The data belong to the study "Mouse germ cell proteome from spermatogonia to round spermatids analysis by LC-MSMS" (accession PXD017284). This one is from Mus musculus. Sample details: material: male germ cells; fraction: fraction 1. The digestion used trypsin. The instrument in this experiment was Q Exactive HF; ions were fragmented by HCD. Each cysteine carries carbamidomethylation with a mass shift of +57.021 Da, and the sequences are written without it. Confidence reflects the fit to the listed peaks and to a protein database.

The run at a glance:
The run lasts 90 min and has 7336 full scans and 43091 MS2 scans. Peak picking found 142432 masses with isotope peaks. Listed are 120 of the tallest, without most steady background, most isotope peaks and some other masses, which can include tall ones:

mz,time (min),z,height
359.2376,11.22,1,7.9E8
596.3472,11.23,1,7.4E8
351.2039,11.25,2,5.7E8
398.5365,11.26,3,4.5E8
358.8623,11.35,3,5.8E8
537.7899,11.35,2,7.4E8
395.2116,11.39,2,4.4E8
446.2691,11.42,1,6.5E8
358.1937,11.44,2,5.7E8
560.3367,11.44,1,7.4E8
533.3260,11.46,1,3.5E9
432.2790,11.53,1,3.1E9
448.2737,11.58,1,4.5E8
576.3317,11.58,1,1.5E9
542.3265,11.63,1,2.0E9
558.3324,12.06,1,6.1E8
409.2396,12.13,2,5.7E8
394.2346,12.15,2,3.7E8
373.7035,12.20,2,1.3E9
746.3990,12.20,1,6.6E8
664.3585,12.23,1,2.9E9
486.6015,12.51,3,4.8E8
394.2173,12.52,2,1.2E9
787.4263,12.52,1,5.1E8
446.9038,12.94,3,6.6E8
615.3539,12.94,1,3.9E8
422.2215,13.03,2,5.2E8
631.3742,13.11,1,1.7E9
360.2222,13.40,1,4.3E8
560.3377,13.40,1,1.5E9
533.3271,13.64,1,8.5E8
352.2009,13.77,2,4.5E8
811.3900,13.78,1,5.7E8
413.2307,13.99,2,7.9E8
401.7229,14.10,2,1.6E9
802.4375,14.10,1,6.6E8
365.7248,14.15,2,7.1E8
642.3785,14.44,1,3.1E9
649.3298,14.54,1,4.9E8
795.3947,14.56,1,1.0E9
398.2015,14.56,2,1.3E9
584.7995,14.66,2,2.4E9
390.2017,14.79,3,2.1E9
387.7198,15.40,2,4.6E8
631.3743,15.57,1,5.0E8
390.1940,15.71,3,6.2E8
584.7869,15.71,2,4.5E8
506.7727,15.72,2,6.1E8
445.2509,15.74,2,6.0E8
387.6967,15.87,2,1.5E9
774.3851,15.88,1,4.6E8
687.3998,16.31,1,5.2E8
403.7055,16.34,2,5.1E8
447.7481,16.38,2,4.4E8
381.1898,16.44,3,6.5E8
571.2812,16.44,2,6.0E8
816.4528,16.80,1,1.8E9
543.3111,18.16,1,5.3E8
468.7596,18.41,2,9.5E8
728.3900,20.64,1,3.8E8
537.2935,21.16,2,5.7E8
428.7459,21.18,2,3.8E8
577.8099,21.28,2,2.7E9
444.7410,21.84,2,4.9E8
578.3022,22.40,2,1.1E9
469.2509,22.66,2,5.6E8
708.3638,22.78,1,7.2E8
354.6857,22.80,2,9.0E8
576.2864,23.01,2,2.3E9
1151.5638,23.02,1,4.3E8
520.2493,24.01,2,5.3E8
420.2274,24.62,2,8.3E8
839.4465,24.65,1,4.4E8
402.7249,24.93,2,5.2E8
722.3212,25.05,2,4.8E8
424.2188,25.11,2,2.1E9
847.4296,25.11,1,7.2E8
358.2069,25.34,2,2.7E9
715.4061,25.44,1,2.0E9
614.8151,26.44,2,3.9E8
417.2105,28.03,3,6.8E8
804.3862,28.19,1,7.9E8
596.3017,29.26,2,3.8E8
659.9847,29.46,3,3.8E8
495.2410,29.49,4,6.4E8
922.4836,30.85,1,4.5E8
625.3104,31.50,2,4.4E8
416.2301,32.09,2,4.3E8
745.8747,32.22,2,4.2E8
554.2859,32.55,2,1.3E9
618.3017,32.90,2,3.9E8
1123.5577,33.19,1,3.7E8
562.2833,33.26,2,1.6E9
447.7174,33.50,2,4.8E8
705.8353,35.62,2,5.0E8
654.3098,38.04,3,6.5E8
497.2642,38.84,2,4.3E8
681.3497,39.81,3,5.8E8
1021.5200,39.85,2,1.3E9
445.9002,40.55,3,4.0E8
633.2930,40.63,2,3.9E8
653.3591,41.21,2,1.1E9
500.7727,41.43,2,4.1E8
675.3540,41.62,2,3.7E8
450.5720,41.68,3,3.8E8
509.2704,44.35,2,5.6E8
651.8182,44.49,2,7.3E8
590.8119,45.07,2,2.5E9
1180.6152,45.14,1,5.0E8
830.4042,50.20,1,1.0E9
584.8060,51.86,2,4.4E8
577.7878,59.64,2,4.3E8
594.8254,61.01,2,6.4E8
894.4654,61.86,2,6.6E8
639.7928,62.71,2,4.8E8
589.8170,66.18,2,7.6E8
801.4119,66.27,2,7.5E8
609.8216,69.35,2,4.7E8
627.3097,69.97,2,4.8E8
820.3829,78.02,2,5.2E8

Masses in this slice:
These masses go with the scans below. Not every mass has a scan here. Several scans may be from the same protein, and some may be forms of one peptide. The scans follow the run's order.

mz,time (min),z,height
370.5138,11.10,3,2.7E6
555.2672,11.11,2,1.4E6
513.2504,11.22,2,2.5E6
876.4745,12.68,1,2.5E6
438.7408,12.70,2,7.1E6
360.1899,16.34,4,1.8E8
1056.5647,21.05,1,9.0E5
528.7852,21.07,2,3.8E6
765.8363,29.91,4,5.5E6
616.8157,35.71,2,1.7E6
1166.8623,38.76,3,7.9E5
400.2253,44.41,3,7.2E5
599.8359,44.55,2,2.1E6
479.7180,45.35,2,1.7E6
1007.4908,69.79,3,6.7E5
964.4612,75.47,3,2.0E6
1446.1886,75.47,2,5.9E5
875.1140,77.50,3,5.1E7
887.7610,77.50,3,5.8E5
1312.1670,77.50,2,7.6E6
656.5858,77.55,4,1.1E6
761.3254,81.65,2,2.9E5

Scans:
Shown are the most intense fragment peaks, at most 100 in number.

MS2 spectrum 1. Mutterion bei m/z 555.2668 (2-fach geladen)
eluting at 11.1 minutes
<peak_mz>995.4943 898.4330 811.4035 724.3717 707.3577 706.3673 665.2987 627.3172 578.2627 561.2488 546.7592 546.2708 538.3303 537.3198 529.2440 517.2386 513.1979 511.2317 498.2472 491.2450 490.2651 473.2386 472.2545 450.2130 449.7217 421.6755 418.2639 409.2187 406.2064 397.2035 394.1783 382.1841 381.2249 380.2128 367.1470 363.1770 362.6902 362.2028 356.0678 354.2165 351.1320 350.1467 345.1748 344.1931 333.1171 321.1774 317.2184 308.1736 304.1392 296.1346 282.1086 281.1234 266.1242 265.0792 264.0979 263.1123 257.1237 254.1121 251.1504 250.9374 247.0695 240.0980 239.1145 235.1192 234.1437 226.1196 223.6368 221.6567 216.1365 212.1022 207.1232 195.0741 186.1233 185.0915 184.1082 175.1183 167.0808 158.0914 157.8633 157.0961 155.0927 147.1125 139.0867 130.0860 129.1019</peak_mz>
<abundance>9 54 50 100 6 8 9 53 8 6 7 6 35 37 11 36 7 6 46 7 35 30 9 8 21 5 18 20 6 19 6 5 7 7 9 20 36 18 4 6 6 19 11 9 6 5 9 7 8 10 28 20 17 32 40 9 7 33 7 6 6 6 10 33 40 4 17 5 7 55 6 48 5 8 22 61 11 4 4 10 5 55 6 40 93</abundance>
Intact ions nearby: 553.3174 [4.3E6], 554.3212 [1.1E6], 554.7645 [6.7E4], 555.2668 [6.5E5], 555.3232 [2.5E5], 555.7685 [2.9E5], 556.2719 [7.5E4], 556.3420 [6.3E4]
Ion assignments: y1-H2O = 129.1019, y1-NH3 = 130.0860, y1 = 147.1125, int(PS-CO) = 157.0961, int(PS-H2O) = 167.0808, a2 = 184.1082, int(PS) = 185.0915, b2-NH3 = 195.0741, int(PH-CO) = 207.1232, b2 = 212.1022, y2-H2O = 216.1365, y2 = 234.1437, int(PH) = 235.1192, int(QQ) = 257.1237, int(HQ) = 266.1242, b3-H2O = 281.1234, b3-NH3 = 282.1086, y3-H2O = 344.1931, y3-NH3 = 345.1748, y3 = 362.2028, y6++ = 362.6902, int(PHQ) = 363.1770, y7-H2O++ = 397.2035, y7++ = 406.2064, y8++ = 449.7217, y4-H2O = 472.2545, y4-NH3 = 473.2386, y4 = 490.2651, y9++ = 498.2472, p-NH3++ = 546.7592, int(PHQQS) = 578.2627, y5 = 627.3172, y6-H2O = 706.3673, y6 = 724.3717, y7 = 811.4035, y8 = 898.4330, y9 = 995.4943
Leading candidate: NPSSPHQQSK
Probability: 99%

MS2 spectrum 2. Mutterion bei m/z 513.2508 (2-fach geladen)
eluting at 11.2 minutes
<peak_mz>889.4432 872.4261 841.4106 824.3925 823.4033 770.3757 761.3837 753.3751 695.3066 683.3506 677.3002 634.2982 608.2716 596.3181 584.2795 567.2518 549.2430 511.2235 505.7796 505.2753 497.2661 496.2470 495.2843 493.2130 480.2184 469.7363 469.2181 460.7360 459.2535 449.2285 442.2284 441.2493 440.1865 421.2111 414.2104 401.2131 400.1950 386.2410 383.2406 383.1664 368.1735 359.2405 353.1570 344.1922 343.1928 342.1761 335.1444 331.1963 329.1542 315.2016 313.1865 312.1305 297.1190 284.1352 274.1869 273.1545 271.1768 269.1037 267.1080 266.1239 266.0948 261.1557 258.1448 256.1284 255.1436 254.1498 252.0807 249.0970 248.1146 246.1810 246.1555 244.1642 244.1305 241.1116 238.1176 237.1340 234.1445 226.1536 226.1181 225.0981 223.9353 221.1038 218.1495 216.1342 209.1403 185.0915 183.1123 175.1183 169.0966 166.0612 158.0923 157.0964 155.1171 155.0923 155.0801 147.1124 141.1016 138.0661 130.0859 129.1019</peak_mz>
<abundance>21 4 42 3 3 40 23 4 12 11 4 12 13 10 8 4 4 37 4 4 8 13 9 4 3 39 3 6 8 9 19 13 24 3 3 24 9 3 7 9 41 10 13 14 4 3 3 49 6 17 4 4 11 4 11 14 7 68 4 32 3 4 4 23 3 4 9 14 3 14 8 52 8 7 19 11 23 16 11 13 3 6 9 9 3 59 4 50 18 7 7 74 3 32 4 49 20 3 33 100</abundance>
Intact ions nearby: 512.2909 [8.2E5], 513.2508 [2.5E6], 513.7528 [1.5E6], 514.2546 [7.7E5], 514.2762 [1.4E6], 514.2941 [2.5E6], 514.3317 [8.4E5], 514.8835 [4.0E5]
Ion assignments: y1-H2O = 129.1019, y1-NH3 = 130.0859, y1 = 147.1124, a2 = 157.0964, b2 = 185.0915, y2-H2O = 216.1342, y2 = 234.1445, b3-H2O = 238.1176, b3 = 256.1284, int(SSH) = 312.1305, y3-H2O = 313.1865, y3 = 331.1963, int(SHQ-H2O) = 335.1444, y6++ = 342.1761, int(SHQ) = 353.1570, int(ASSH) = 383.1664, y8++ = 421.2111, int(SSHQ) = 440.1865, y4-H2O = 441.2493, y4-NH3 = 442.2284, y4 = 459.2535, y9-H2O++ = 460.7360, y9++ = 469.7363, int(PASSH) = 480.2184, b6-H2O = 549.2430, b6 = 567.2518, y5 = 596.3181, b7-H2O = 677.3002, y6 = 683.3506, b7 = 695.3066, y7 = 770.3757, y8-H2O = 823.4033, y8-NH3 = 824.3925, y8 = 841.4106
Leading candidate: SPASSHQPSK
Probability: 99%

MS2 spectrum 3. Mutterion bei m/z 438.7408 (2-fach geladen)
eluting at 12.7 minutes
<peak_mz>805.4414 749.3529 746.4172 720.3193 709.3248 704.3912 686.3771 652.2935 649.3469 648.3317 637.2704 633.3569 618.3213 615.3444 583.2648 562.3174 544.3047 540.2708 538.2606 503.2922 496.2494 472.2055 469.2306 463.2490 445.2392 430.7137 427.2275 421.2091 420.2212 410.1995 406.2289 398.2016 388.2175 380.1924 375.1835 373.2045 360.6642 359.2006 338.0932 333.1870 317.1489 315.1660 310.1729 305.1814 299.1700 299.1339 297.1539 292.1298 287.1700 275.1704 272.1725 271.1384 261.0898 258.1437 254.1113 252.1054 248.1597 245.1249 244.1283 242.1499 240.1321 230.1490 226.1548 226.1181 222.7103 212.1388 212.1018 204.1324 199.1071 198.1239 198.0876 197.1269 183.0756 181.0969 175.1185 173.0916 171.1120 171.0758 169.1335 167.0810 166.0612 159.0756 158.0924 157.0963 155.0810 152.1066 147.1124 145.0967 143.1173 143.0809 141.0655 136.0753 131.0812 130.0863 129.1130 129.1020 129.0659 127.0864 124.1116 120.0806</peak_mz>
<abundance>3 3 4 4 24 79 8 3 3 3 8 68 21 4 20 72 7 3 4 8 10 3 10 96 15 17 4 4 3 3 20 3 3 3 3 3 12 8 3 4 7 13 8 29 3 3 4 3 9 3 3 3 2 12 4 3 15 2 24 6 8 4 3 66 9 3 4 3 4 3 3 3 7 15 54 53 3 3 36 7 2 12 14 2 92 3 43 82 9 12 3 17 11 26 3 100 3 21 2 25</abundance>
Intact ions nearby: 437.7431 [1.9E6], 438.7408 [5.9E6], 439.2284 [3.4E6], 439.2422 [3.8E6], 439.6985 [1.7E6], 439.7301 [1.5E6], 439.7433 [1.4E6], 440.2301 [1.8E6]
Ion assignments: y1-H2O = 129.1020, y1-NH3 = 130.0863, int(GT-CO) = 131.0812, int(GT-H2O) = 141.0655, int(AA) = 143.0809, int(AV-CO) = 143.1173, a2 = 145.0967, y1 = 147.1124, b2-H2O = 155.0810, int(VG) = 157.0963, int(GT) = 159.0756, int(AV) = 171.1120, b2 = 173.0916, b3-H2O = 226.1181, y2-H2O = 230.1490, int(VGT-H2O) = 240.1321, int(AAV) = 242.1499, b3 = 244.1283, y2 = 248.1597, int(VGT) = 258.1437, y3-H2O = 287.1700, b4-H2O = 297.1539, int(AAVG) = 299.1700, y3 = 305.1814, b4 = 315.1660, y4-H2O = 388.2175, y4 = 406.2289, y5-H2O = 445.2392, y5 = 463.2490, y6-H2O = 544.3047, y6 = 562.3174, y7-H2O = 615.3444, y7 = 633.3569, y8-H2O = 686.3771, y8 = 704.3912, y9 = 805.4414
Leading candidate: ATAAVGTGTK
Probability: 99%

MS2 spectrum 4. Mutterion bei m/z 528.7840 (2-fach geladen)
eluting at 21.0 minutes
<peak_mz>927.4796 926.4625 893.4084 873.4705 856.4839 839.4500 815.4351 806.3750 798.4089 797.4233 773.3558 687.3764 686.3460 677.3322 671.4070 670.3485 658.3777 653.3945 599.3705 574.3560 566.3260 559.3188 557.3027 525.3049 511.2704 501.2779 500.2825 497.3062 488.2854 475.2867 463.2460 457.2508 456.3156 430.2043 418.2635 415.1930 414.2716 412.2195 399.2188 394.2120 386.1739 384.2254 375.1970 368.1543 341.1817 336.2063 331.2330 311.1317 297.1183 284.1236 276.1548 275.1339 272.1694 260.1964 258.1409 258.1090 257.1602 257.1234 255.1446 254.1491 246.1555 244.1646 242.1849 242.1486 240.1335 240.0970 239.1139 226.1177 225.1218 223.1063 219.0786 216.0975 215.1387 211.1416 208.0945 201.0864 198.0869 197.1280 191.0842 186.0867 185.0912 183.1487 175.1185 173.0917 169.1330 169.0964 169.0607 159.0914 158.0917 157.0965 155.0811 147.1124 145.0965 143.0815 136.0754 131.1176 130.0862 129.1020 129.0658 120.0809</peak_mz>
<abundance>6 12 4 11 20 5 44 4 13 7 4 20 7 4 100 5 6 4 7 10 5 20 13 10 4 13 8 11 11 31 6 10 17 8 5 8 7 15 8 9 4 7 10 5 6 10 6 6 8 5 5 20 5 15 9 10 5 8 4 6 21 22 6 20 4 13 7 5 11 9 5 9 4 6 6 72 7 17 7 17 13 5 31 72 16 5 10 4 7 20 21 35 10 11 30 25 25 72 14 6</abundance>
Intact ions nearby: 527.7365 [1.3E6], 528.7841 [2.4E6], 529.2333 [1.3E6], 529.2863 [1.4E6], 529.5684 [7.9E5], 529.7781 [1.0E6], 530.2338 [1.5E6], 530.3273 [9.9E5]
Ion assignments: y1-H2O = 129.1020, y1-NH3 = 130.0862, y1 = 147.1124, a2 = 173.0917, int(GSA-H2O) = 198.0869, b2 = 201.0864, int(GSA) = 216.0975, b3-H2O = 240.0970, y2-H2O = 242.1849, int(PVG) = 254.1491, b3 = 258.1090, y2 = 260.1964, y3 = 331.2330, y7++ = 336.2063, int(PVGS) = 341.1817, b4-H2O = 368.1543, int(PVGSA) = 412.2195, y4 = 418.2635, y5 = 475.2867, int(PVGSAL) = 525.3049, y6 = 574.3560, y7-H2O = 653.3945, y7 = 671.4070, y9 = 856.4839
Leading candidate: AEGQPVGSALK
Probability: 99%

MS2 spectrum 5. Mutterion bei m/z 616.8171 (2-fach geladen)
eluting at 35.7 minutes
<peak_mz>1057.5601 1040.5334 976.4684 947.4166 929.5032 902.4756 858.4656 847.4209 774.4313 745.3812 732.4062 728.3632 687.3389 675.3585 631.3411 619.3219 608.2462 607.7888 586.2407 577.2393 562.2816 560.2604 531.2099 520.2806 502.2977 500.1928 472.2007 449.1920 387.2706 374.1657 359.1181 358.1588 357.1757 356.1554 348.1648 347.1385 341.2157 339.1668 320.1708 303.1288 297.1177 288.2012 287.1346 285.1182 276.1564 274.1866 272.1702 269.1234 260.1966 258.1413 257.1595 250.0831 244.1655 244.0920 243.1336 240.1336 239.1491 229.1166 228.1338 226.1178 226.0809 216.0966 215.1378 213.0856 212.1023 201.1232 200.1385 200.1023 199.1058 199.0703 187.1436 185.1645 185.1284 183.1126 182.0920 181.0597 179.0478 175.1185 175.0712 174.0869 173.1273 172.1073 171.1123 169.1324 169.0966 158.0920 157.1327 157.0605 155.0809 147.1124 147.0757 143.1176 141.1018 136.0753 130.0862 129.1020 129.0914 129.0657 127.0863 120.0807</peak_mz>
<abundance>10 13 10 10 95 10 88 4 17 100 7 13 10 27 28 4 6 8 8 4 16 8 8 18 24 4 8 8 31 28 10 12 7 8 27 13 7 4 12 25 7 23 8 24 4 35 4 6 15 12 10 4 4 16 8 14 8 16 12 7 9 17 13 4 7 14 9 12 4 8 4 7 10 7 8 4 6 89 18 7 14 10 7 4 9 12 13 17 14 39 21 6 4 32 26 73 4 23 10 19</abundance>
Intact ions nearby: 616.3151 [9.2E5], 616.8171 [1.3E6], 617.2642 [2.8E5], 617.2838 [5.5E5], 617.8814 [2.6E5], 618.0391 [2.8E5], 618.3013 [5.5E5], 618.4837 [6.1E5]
Ion assignments: a2 = 147.0757, b2-H2O = 157.0605, int(AL-CO) = 157.1327, y1-NH3 = 158.0920, int(QA-CO) = 172.1073, b2 = 175.0712, y1 = 175.1185, int(AL) = 185.1284, int(QA) = 200.1023, int(LN-CO) = 200.1385, int(DI-CO) = 201.1232, int(SQ) = 216.0966, int(NE-H2O) = 226.0809, int(LN) = 228.1338, int(DI) = 229.1166, int(NE) = 244.0920, y2-NH3 = 257.1595, int(SQA-H2O) = 269.1234, y2 = 274.1866, b3-H2O = 285.1182, int(SQA) = 287.1346, b3 = 303.1288, int(LNE-H2O) = 339.1668, b4-H2O = 356.1554, int(LNE) = 357.1757, int(EDI) = 358.1588, int(NED) = 359.1181, b4 = 374.1657, y3 = 387.2706, int(LNED) = 472.2007, y4 = 502.2977, y9-H2O++ = 520.2806, y5 = 631.3411, y6 = 745.3812, y7 = 858.4656, y8 = 929.5032, y9-NH3 = 1040.5334, y9 = 1057.5601
Leading candidate: SSQALNEDIVR isolated at M+1
Probability: 90%

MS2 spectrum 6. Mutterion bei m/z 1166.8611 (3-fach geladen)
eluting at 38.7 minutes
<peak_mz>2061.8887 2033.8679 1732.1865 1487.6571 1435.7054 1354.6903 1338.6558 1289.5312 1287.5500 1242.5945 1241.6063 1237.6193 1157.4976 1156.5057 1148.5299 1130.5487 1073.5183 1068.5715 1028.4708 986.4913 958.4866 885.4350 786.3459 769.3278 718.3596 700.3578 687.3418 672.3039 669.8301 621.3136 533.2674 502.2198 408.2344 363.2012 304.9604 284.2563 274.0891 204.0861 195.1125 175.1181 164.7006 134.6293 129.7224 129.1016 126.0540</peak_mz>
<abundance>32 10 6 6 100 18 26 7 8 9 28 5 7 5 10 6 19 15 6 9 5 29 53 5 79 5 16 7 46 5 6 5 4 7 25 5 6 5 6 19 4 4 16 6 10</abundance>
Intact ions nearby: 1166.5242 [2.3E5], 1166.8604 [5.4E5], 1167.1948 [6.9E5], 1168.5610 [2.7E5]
Ion assignments: y1 = 175.1181, int(PP) = 195.1125, int(PPPA) = 363.2012, y5-NH3 = 502.2198, y13++ = 621.3136, y14++ = 669.8301, b6 = 672.3039, y7 = 687.3418, y15++ = 718.3596, b7-NH3 = 769.3278, b7 = 786.3459, y9 = 885.4350, y10 = 986.4913, y11 = 1073.5183, b10 = 1156.5057, y13 = 1241.6063, b11 = 1287.5500, y14 = 1338.6558, y15 = 1435.7054, b13 = 1487.6571, a19 = 2033.8679, b19 = 2061.8887
Leading candidate: RENNASNPCLMAENSSSAQPPPASTPTPAASEGR isolated at M+2
Probability: 90%

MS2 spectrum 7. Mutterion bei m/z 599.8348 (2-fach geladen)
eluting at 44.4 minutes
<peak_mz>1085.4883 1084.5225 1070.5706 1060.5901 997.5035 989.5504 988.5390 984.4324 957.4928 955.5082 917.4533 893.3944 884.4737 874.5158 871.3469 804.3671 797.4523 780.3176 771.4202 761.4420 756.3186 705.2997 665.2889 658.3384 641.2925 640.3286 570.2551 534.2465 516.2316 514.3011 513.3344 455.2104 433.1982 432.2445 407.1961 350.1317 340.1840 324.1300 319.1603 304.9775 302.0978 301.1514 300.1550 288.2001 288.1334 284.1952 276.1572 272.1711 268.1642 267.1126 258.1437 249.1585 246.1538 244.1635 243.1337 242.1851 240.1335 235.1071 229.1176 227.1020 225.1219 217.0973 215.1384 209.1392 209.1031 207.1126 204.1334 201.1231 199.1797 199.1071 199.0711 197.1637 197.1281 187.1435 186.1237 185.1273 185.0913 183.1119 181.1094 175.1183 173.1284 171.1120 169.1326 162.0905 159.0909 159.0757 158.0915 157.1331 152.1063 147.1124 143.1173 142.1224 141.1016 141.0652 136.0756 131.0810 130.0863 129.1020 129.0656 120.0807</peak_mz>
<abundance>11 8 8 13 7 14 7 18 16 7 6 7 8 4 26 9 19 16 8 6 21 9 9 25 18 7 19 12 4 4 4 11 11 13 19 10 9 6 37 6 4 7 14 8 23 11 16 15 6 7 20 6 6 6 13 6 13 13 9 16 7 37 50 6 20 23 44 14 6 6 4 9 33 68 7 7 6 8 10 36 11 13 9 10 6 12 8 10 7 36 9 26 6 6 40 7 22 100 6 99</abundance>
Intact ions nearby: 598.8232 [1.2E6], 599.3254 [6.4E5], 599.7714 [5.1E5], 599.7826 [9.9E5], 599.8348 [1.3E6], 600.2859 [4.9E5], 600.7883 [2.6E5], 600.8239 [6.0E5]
Ion assignments: y1-H2O = 129.1020, y1-NH3 = 130.0863, y1 = 147.1124, y2-H2O = 186.1237, y2 = 204.1334, b2 = 242.1851, y3-H2O = 301.1514, y3 = 319.1603, y4 = 432.2445, y6-H2O = 640.3286, y6 = 658.3384, y7 = 771.4202, y9 = 957.4928, y10 = 1070.5706
Leading candidate: KLGELPELN(deam)GK
Probability: 90%

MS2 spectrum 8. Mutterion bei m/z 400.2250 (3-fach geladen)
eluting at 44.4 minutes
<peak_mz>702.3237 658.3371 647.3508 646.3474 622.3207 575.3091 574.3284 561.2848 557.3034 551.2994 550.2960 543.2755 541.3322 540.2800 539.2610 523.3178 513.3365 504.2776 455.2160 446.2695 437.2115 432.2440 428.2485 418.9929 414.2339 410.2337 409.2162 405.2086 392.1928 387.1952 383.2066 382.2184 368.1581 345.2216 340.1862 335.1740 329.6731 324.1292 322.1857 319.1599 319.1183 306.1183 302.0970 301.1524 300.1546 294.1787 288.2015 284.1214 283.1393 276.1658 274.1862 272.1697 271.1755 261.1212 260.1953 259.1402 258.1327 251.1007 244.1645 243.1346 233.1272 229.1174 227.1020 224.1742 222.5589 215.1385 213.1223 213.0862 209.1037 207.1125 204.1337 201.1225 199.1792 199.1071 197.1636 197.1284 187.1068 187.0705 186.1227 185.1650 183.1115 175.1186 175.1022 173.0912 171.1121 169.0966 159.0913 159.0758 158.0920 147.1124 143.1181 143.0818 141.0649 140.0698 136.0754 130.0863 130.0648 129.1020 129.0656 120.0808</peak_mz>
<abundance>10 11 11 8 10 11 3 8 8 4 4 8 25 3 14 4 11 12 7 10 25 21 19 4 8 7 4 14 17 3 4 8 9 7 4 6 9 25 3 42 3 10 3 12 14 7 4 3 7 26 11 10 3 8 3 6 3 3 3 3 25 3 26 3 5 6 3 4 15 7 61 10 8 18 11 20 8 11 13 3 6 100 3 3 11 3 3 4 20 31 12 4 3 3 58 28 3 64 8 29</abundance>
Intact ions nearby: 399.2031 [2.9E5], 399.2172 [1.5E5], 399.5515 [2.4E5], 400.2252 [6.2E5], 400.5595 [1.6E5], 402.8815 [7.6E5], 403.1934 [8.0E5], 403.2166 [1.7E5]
Same neutral mass as scan 7, in a different charge state and at about the same time. Shared peaks include scan 7's y1, y2, y3, y4 and y6.
Ion assignments: y1-H2O = 129.1020, y1-NH3 = 130.0863, y1 = 147.1124, y2-H2O = 186.1227, y2-NH3 = 187.1068, y2 = 204.1337, b2-H2O = 224.1742, int(LGE) = 300.1546, y3 = 319.1599, y6++ = 329.6731, int(ELP) = 340.1862, b4-H2O = 410.2337, y4-H2O = 414.2339, b4 = 428.2485, y4 = 432.2440, a5 = 513.3365, b5-H2O = 523.3178, b5 = 541.3322, y5-H2O = 543.2755, y5 = 561.2848, y6 = 658.3371
Leading candidate: KLGELPELN(deam)GK
Probability: 99%

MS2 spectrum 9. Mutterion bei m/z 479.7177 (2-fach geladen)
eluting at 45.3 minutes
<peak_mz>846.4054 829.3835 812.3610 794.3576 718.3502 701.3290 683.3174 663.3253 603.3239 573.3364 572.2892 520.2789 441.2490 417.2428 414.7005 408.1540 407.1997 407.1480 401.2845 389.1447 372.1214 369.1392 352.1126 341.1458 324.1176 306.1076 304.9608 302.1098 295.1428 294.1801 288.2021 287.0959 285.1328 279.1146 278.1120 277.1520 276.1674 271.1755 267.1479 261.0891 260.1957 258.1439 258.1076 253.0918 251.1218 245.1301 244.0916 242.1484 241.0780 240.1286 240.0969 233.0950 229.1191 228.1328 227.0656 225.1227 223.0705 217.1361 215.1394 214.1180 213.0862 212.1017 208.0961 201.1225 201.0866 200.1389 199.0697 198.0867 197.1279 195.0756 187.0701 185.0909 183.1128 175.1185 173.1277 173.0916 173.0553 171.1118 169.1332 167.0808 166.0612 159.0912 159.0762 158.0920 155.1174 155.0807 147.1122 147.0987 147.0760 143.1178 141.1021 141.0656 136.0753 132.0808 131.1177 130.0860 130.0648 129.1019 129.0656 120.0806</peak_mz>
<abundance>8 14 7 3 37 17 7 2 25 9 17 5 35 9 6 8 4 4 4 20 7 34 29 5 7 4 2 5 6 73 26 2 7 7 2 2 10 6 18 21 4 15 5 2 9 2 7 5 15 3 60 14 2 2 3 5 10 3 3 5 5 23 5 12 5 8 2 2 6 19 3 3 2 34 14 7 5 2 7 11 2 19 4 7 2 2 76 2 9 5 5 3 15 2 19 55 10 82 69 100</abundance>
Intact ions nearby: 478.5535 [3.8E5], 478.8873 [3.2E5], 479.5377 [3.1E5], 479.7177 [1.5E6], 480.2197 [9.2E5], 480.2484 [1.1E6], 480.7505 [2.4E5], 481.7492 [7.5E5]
Ion assignments: F immonium = 120.0806, y1-H2O = 129.1019, y1-NH3 = 130.0860, y1 = 147.1122, b2-H2O = 240.0969, b2-NH3 = 241.0780, b2 = 258.1076, y2-H2O = 276.1674, y2-NH3 = 277.1520, y2 = 294.1801, b3-H2O = 369.1392, int(QEM) = 389.1447, int(EMF) = 408.1540, y3 = 441.2490, y4 = 572.2892, y5-H2O = 683.3174, y5 = 701.3290, y6-NH3 = 812.3610, y6 = 829.3835
Leading candidate: EQEMFFK
Probability: 99%
Further peaks fit a co-eluting peptide: LQDWELR, 2+, precursor 480.25. Ions: y1 = 175.1185, b2 = 242.1484, y2 = 288.2021, y3 = 417.2428, y4 = 603.3239, y5 = 718.3502, y6 = 846.4054

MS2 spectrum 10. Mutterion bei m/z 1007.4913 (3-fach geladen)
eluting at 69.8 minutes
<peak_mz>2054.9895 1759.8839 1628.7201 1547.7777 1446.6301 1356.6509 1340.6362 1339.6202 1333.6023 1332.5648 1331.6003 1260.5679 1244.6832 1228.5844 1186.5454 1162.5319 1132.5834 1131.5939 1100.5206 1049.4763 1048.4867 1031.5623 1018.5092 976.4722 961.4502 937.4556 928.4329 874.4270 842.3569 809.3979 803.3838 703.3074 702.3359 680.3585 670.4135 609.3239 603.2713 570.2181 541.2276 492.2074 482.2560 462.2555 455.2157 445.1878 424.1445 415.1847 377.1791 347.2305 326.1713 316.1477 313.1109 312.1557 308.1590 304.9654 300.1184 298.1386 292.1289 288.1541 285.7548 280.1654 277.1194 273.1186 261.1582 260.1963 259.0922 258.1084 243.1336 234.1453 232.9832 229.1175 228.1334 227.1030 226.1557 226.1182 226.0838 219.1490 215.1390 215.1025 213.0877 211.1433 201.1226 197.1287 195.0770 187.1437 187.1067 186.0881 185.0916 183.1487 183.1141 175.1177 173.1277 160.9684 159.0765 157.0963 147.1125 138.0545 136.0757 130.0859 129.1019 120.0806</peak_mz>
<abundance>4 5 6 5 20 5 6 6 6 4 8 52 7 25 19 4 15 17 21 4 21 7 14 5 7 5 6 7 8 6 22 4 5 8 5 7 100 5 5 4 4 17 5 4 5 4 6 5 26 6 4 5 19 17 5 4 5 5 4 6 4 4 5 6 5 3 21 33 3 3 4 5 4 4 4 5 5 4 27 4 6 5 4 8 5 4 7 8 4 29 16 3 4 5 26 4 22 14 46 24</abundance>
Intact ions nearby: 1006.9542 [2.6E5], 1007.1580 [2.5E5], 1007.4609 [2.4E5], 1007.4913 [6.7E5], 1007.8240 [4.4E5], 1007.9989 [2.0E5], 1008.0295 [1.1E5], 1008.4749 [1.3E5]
Ion assignments: F immonium = 120.0806, y1 = 175.1177, b2-NH3 = 211.1433, y2-NH3 = 273.1186, int(TVD-H2O) = 298.1386, int(PDS) = 300.1184, int(VPE-H2O) = 308.1590, int(TVD) = 316.1477, int(VPE) = 326.1713, y3 = 377.1791, int(ETVD) = 445.1878, y5 = 603.2713, y6 = 702.3359, y7 = 803.3838, y8 = 874.4270, y9 = 961.4502, b9 = 1018.5092, y10 = 1048.4867, y20-H2O++ = 1049.4763, b21-NH3++ = 1100.5206, b10 = 1131.5939, b11 = 1244.6832, y12 = 1260.5679, y13 = 1331.6003, b26-H2O++ = 1356.6509, y14 = 1446.6301, y16-H2O = 1628.7201, b16 = 1759.8839
Leading candidate: KVFIEETGNLIETVDAPDSSATVPESDR isolated at M+1
Probability: 99%

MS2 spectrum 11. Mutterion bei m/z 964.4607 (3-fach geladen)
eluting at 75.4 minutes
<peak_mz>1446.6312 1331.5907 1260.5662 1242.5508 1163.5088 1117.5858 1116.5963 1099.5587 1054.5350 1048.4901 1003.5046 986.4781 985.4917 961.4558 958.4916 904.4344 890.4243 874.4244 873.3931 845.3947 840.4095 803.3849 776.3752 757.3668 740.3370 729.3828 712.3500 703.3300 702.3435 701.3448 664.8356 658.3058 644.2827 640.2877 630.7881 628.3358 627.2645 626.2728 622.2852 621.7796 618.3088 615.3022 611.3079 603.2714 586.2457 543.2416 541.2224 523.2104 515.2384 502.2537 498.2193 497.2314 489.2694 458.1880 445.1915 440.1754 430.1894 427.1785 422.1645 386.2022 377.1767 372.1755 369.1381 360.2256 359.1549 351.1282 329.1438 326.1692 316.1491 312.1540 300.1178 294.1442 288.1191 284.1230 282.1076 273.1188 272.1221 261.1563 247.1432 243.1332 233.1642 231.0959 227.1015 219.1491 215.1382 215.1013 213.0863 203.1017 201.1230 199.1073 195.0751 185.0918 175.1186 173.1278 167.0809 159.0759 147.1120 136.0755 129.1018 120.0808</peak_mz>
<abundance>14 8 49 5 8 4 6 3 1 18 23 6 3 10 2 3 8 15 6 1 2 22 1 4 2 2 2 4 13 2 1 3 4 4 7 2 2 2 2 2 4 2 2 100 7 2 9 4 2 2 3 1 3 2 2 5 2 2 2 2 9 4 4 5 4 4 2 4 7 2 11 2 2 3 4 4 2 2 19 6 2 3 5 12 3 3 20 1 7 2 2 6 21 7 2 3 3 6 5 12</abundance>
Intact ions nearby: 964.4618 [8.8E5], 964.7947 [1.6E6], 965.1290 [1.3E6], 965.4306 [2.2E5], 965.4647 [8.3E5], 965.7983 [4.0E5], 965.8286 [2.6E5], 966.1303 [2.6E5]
Ion assignments: F immonium = 120.0808, int(TG) = 159.0759, int(TV-CO) = 173.1278, y1 = 175.1186, int(PD-CO) = 185.0918, int(PE-CO) = 199.1073, int(TV) = 201.1230, int(ET-CO) = 203.1017, int(PD) = 213.0863, int(VD) = 215.1013, int(IE-CO) = 215.1382, a2 = 219.1491, int(PE) = 227.1015, int(ET) = 231.0959, int(IE) = 243.1332, b2 = 247.1432, y2-NH3 = 273.1188, int(PDS-H2O) = 282.1076, int(DAP) = 284.1230, int(ETG) = 288.1191, int(PDS) = 300.1178, int(TVD) = 316.1491, int(VPE) = 326.1692, b3 = 360.2256, int(IEE) = 372.1755, y3 = 377.1767, int(TGNL) = 386.2022, int(ETVD) = 445.1915, int(PDSSA) = 458.1880, b4 = 489.2694, y5-NH3 = 586.2457, y5 = 603.2714, b5 = 618.3088, y12-H2O++ = 621.7796, y12-H2O++ isotope = 622.2852, y12++ = 630.7881, b6-H2O = 701.3448, y6 = 702.3435, b7 = 776.3752, y7 = 803.3849, b8-NH3 = 873.3931, y8 = 874.4244, b8 = 890.4243, y9 = 961.4558, b9-H2O = 985.4917, b9-NH3 = 986.4781, b9 = 1003.5046, y10 = 1048.4901, b10-NH3 = 1099.5587, b10 = 1116.5963, y11 = 1163.5088, y12-H2O = 1242.5508, y12 = 1260.5662, y13 = 1331.5907, y14 = 1446.6312
Leading candidate: VFIEETGNLIETVDAPDSSATVPESDR
Probability: 99%

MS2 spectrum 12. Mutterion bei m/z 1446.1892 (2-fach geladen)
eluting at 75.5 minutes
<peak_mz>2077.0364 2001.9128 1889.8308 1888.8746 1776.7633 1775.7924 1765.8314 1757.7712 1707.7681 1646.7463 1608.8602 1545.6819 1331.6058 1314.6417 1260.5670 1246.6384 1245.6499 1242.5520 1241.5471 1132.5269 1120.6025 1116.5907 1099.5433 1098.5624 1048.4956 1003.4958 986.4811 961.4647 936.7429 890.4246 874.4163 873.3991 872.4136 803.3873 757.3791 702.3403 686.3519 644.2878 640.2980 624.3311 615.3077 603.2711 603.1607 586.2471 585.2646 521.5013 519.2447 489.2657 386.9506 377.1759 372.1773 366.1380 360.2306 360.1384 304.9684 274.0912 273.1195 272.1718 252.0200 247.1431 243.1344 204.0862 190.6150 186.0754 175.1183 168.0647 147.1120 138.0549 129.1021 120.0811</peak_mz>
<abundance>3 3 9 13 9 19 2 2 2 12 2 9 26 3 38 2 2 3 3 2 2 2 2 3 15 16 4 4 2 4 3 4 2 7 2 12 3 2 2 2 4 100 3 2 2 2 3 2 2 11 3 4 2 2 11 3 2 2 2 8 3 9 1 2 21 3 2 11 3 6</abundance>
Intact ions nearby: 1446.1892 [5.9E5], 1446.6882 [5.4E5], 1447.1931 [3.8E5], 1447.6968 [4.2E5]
The same neutral mass as scan 11, in a different charge state and at about the same time. The peaks in common include that scan's y5, y6, y7, y8, y9, y10, y12 and y13.
Ion assignments: F immonium = 120.0811, y1 = 175.1183, int(IE) = 243.1344, b2 = 247.1431, y2-NH3 = 273.1195, int(EET) = 360.1384, b3 = 360.2306, int(IEE) = 372.1773, y3 = 377.1759, b4 = 489.2657, int(FIEE) = 519.2447, y5-H2O = 585.2646, y5-NH3 = 586.2471, y5 = 603.2711, y6 = 702.3403, y7 = 803.3873, b8-H2O = 872.4136, b8-NH3 = 873.3991, y8 = 874.4163, b8 = 890.4246, y9 = 961.4647, b9-NH3 = 986.4811, b9 = 1003.4958, y10 = 1048.4956, b10 = 1116.5907, y12-H2O = 1242.5520, y12 = 1260.5670, y13 = 1331.6058, y15 = 1545.6819, y16 = 1646.7463, y17-H2O = 1757.7712, y17 = 1775.7924, y18 = 1888.8746
Leading candidate: VFIEETGNLIETVDAPDSSATVPESDR
Probability: 99%

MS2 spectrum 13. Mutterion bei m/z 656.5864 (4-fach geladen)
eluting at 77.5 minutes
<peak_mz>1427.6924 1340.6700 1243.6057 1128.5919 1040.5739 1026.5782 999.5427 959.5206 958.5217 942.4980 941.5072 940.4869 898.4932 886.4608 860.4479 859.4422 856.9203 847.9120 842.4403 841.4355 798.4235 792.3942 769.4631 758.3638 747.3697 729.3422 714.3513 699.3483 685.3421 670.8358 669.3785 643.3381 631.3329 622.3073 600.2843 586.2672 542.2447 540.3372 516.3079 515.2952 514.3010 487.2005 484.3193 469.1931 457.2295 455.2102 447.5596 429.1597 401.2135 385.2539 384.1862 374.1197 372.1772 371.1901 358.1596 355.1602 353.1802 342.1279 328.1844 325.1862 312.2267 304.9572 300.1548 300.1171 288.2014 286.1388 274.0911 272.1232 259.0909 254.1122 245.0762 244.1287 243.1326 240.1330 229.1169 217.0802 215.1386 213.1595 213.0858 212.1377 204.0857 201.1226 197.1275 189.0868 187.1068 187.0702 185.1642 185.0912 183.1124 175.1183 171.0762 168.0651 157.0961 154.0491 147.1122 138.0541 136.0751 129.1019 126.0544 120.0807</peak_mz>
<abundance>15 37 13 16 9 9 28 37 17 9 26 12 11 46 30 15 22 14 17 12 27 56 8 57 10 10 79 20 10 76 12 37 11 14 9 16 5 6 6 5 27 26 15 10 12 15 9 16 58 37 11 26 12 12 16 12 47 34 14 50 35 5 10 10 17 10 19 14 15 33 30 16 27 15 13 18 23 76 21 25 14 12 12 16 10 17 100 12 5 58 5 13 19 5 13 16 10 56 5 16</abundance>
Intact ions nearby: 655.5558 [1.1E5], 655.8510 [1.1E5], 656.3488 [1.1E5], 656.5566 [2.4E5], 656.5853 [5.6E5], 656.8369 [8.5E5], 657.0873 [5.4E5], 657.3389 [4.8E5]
Ion assignments: int(GV-CO) = 129.1019, int(GV) = 157.0961, y1 = 175.1183, int(SP) = 185.0912, a2 = 185.1642, int(EG) = 187.0702, int(VS) = 187.1068, int(LD-CO) = 201.1226, int(PD) = 213.0858, b2 = 213.1595, int(EL-CO) = 215.1386, int(DE-CO) = 217.0802, int(LD) = 229.1169, int(EL) = 243.1326, int(KD) = 244.1287, int(DE) = 245.0762, int(EE) = 259.0909, int(EGV) = 286.1388, int(SPD) = 300.1171, int(LEG) = 300.1548, b3 = 312.2267, int(VLD) = 328.1844, int(PDE) = 342.1279, int(LDE) = 358.1596, int(EEL) = 372.1772, int(DEE) = 374.1197, y3-NH3 = 384.1862, y3 = 401.2135, int(SPDE) = 429.1597, y11+++ = 447.5596, int(PDEL) = 455.2102, int(VLDE) = 457.2295, int(LDEE) = 487.2005, y4 = 514.3010, b5 = 540.3372, y10++ = 622.3073, y5 = 643.3381, b6 = 669.3785, y11++ = 670.8358, y12++ = 714.3513, y6 = 758.3638, y14++ = 792.3942, b7 = 798.4235, y15-H2O++ = 847.9120, y15++ = 856.9203, y7 = 886.4608, y8 = 999.5427, y9 = 1128.5919, y10 = 1243.6057, y11 = 1340.6700, y12 = 1427.6924
Leading candidate: LVVLDEELEGVSPDELKDELPER
Probability: 99%

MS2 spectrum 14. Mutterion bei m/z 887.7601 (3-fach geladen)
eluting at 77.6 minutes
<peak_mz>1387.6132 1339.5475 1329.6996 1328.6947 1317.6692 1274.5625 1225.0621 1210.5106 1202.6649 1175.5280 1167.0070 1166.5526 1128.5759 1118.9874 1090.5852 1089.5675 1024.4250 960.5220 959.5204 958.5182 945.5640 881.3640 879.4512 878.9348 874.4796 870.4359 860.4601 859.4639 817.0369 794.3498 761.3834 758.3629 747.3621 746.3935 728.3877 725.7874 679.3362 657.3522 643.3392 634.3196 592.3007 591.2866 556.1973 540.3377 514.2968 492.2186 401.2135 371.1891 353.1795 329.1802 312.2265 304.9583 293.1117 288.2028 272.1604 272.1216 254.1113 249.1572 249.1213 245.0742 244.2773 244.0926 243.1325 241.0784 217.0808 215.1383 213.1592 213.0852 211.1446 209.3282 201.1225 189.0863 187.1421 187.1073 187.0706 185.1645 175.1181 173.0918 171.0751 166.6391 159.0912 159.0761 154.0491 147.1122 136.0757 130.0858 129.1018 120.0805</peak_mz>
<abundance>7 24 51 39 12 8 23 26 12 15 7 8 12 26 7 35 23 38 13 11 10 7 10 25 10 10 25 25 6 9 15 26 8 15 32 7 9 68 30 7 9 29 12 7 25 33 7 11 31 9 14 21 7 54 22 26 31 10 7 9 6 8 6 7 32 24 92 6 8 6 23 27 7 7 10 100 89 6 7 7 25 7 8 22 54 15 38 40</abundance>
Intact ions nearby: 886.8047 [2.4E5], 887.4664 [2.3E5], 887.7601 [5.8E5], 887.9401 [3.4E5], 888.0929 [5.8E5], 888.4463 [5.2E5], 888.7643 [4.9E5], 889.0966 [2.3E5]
Ion assignments: y1 = 175.1181, a2 = 185.1645, b2 = 213.1592, b3 = 312.2265, y3 = 401.2135, y4 = 514.2968, b5 = 540.3377, y5 = 643.3392, y6 = 758.3629, y19++ = 1118.9874, y9 = 1128.5759, y20-NH3++ = 1167.0070, y20++ = 1175.5280, y21++ = 1225.0621
Leading candidate: LVVLDEELEGVSPDELKDELPER plus a calcium ion in place of two protons (+37.947 Da), site not determined
Probability: 40%
Competing matches: none of these, probability 60%

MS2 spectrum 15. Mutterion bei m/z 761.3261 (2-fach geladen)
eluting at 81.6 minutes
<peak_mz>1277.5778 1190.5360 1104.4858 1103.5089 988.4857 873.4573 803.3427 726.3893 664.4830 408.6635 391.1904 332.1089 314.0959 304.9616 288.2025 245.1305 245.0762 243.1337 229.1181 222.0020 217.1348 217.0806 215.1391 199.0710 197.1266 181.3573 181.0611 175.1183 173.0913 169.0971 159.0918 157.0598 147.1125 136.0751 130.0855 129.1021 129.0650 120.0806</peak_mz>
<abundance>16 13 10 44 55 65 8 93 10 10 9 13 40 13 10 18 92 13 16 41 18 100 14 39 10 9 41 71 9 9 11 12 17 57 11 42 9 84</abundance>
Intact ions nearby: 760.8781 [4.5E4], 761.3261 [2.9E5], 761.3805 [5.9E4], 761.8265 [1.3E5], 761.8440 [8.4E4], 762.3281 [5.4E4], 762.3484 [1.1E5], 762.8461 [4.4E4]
Ion assignments: F immonium = 120.0806, y1 = 175.1183, a2 = 217.0806, b2 = 245.0762, y2 = 288.2025, b3-H2O = 314.0959, b3 = 332.1089, y6 = 726.3893, y7 = 873.4573, y8 = 988.4857, y9 = 1103.5089, y10 = 1190.5360, y11 = 1277.5778
Leading candidate: DESSDN(deam)FGSFFLR
Probability: 99%

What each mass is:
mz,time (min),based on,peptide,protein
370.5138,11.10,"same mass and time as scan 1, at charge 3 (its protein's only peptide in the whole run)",NPSSPHQQSK,Timmdc1 (rests on one peptide)
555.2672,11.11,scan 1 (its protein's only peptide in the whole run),NPSSPHQQSK,Timmdc1 (rests on one peptide)
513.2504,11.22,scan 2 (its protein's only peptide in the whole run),SPASSHQPSK,Gcc2 (rests on one peptide)
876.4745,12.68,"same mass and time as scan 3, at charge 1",ATAAVGTGTK,Rpap3
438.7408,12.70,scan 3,ATAAVGTGTK,Rpap3
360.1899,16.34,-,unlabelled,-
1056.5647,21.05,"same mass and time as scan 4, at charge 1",AEGQPVGSALK,Lrpprc
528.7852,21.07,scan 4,AEGQPVGSALK,Lrpprc
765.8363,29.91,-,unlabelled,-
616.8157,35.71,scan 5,SSQALNEDIVR isolated at M+1,-
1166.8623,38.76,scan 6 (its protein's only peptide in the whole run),RENNASNPCLMAENSSSAQPPPASTPTPAASEGR isolated at M+2,Dmrt1 (rests on one peptide)
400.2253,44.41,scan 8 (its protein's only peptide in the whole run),KLGELPELN(deam)GK,Tfcp2 (rests on one peptide)
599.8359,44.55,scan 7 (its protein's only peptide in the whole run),KLGELPELN(deam)GK,Tfcp2 (rests on one peptide)
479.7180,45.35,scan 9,EQEMFFK,Stk10
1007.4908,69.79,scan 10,KVFIEETGNLIETVDAPDSSATVPESDR isolated at M+1,Rpap3
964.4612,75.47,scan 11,VFIEETGNLIETVDAPDSSATVPESDR,Rpap3
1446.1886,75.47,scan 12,VFIEETGNLIETVDAPDSSATVPESDR,Rpap3
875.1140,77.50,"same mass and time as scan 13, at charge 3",LVVLDEELEGVSPDELKDELPER,Gmfb
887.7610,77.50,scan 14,LVVLDEELEGVSPDELKDELPER with a calcium ion in place of two protons (+37.947 Da); the site is not settled (only a guess),"Gmfb, if the peptide is right"
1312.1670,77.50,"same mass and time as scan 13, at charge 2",LVVLDEELEGVSPDELKDELPER,Gmfb
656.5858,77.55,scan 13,LVVLDEELEGVSPDELKDELPER,Gmfb
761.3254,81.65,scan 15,DESSDN(deam)FGSFFLR,Lrpprc

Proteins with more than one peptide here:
- Scans 3, 10, 11 and 12: 3 peptides of RNA polymerase II-associated protein 3 (Rpap3, Q9D706). These scans cover residues 435-472 of its 660 residues.
- Scans 4 and 15: 2 peptides of Leucine-rich PPR motif-containing protein, mitochondrial (Lrpprc, Q6PB66). These scans cover residues 365-377 and 672-682 of its 1392 residues.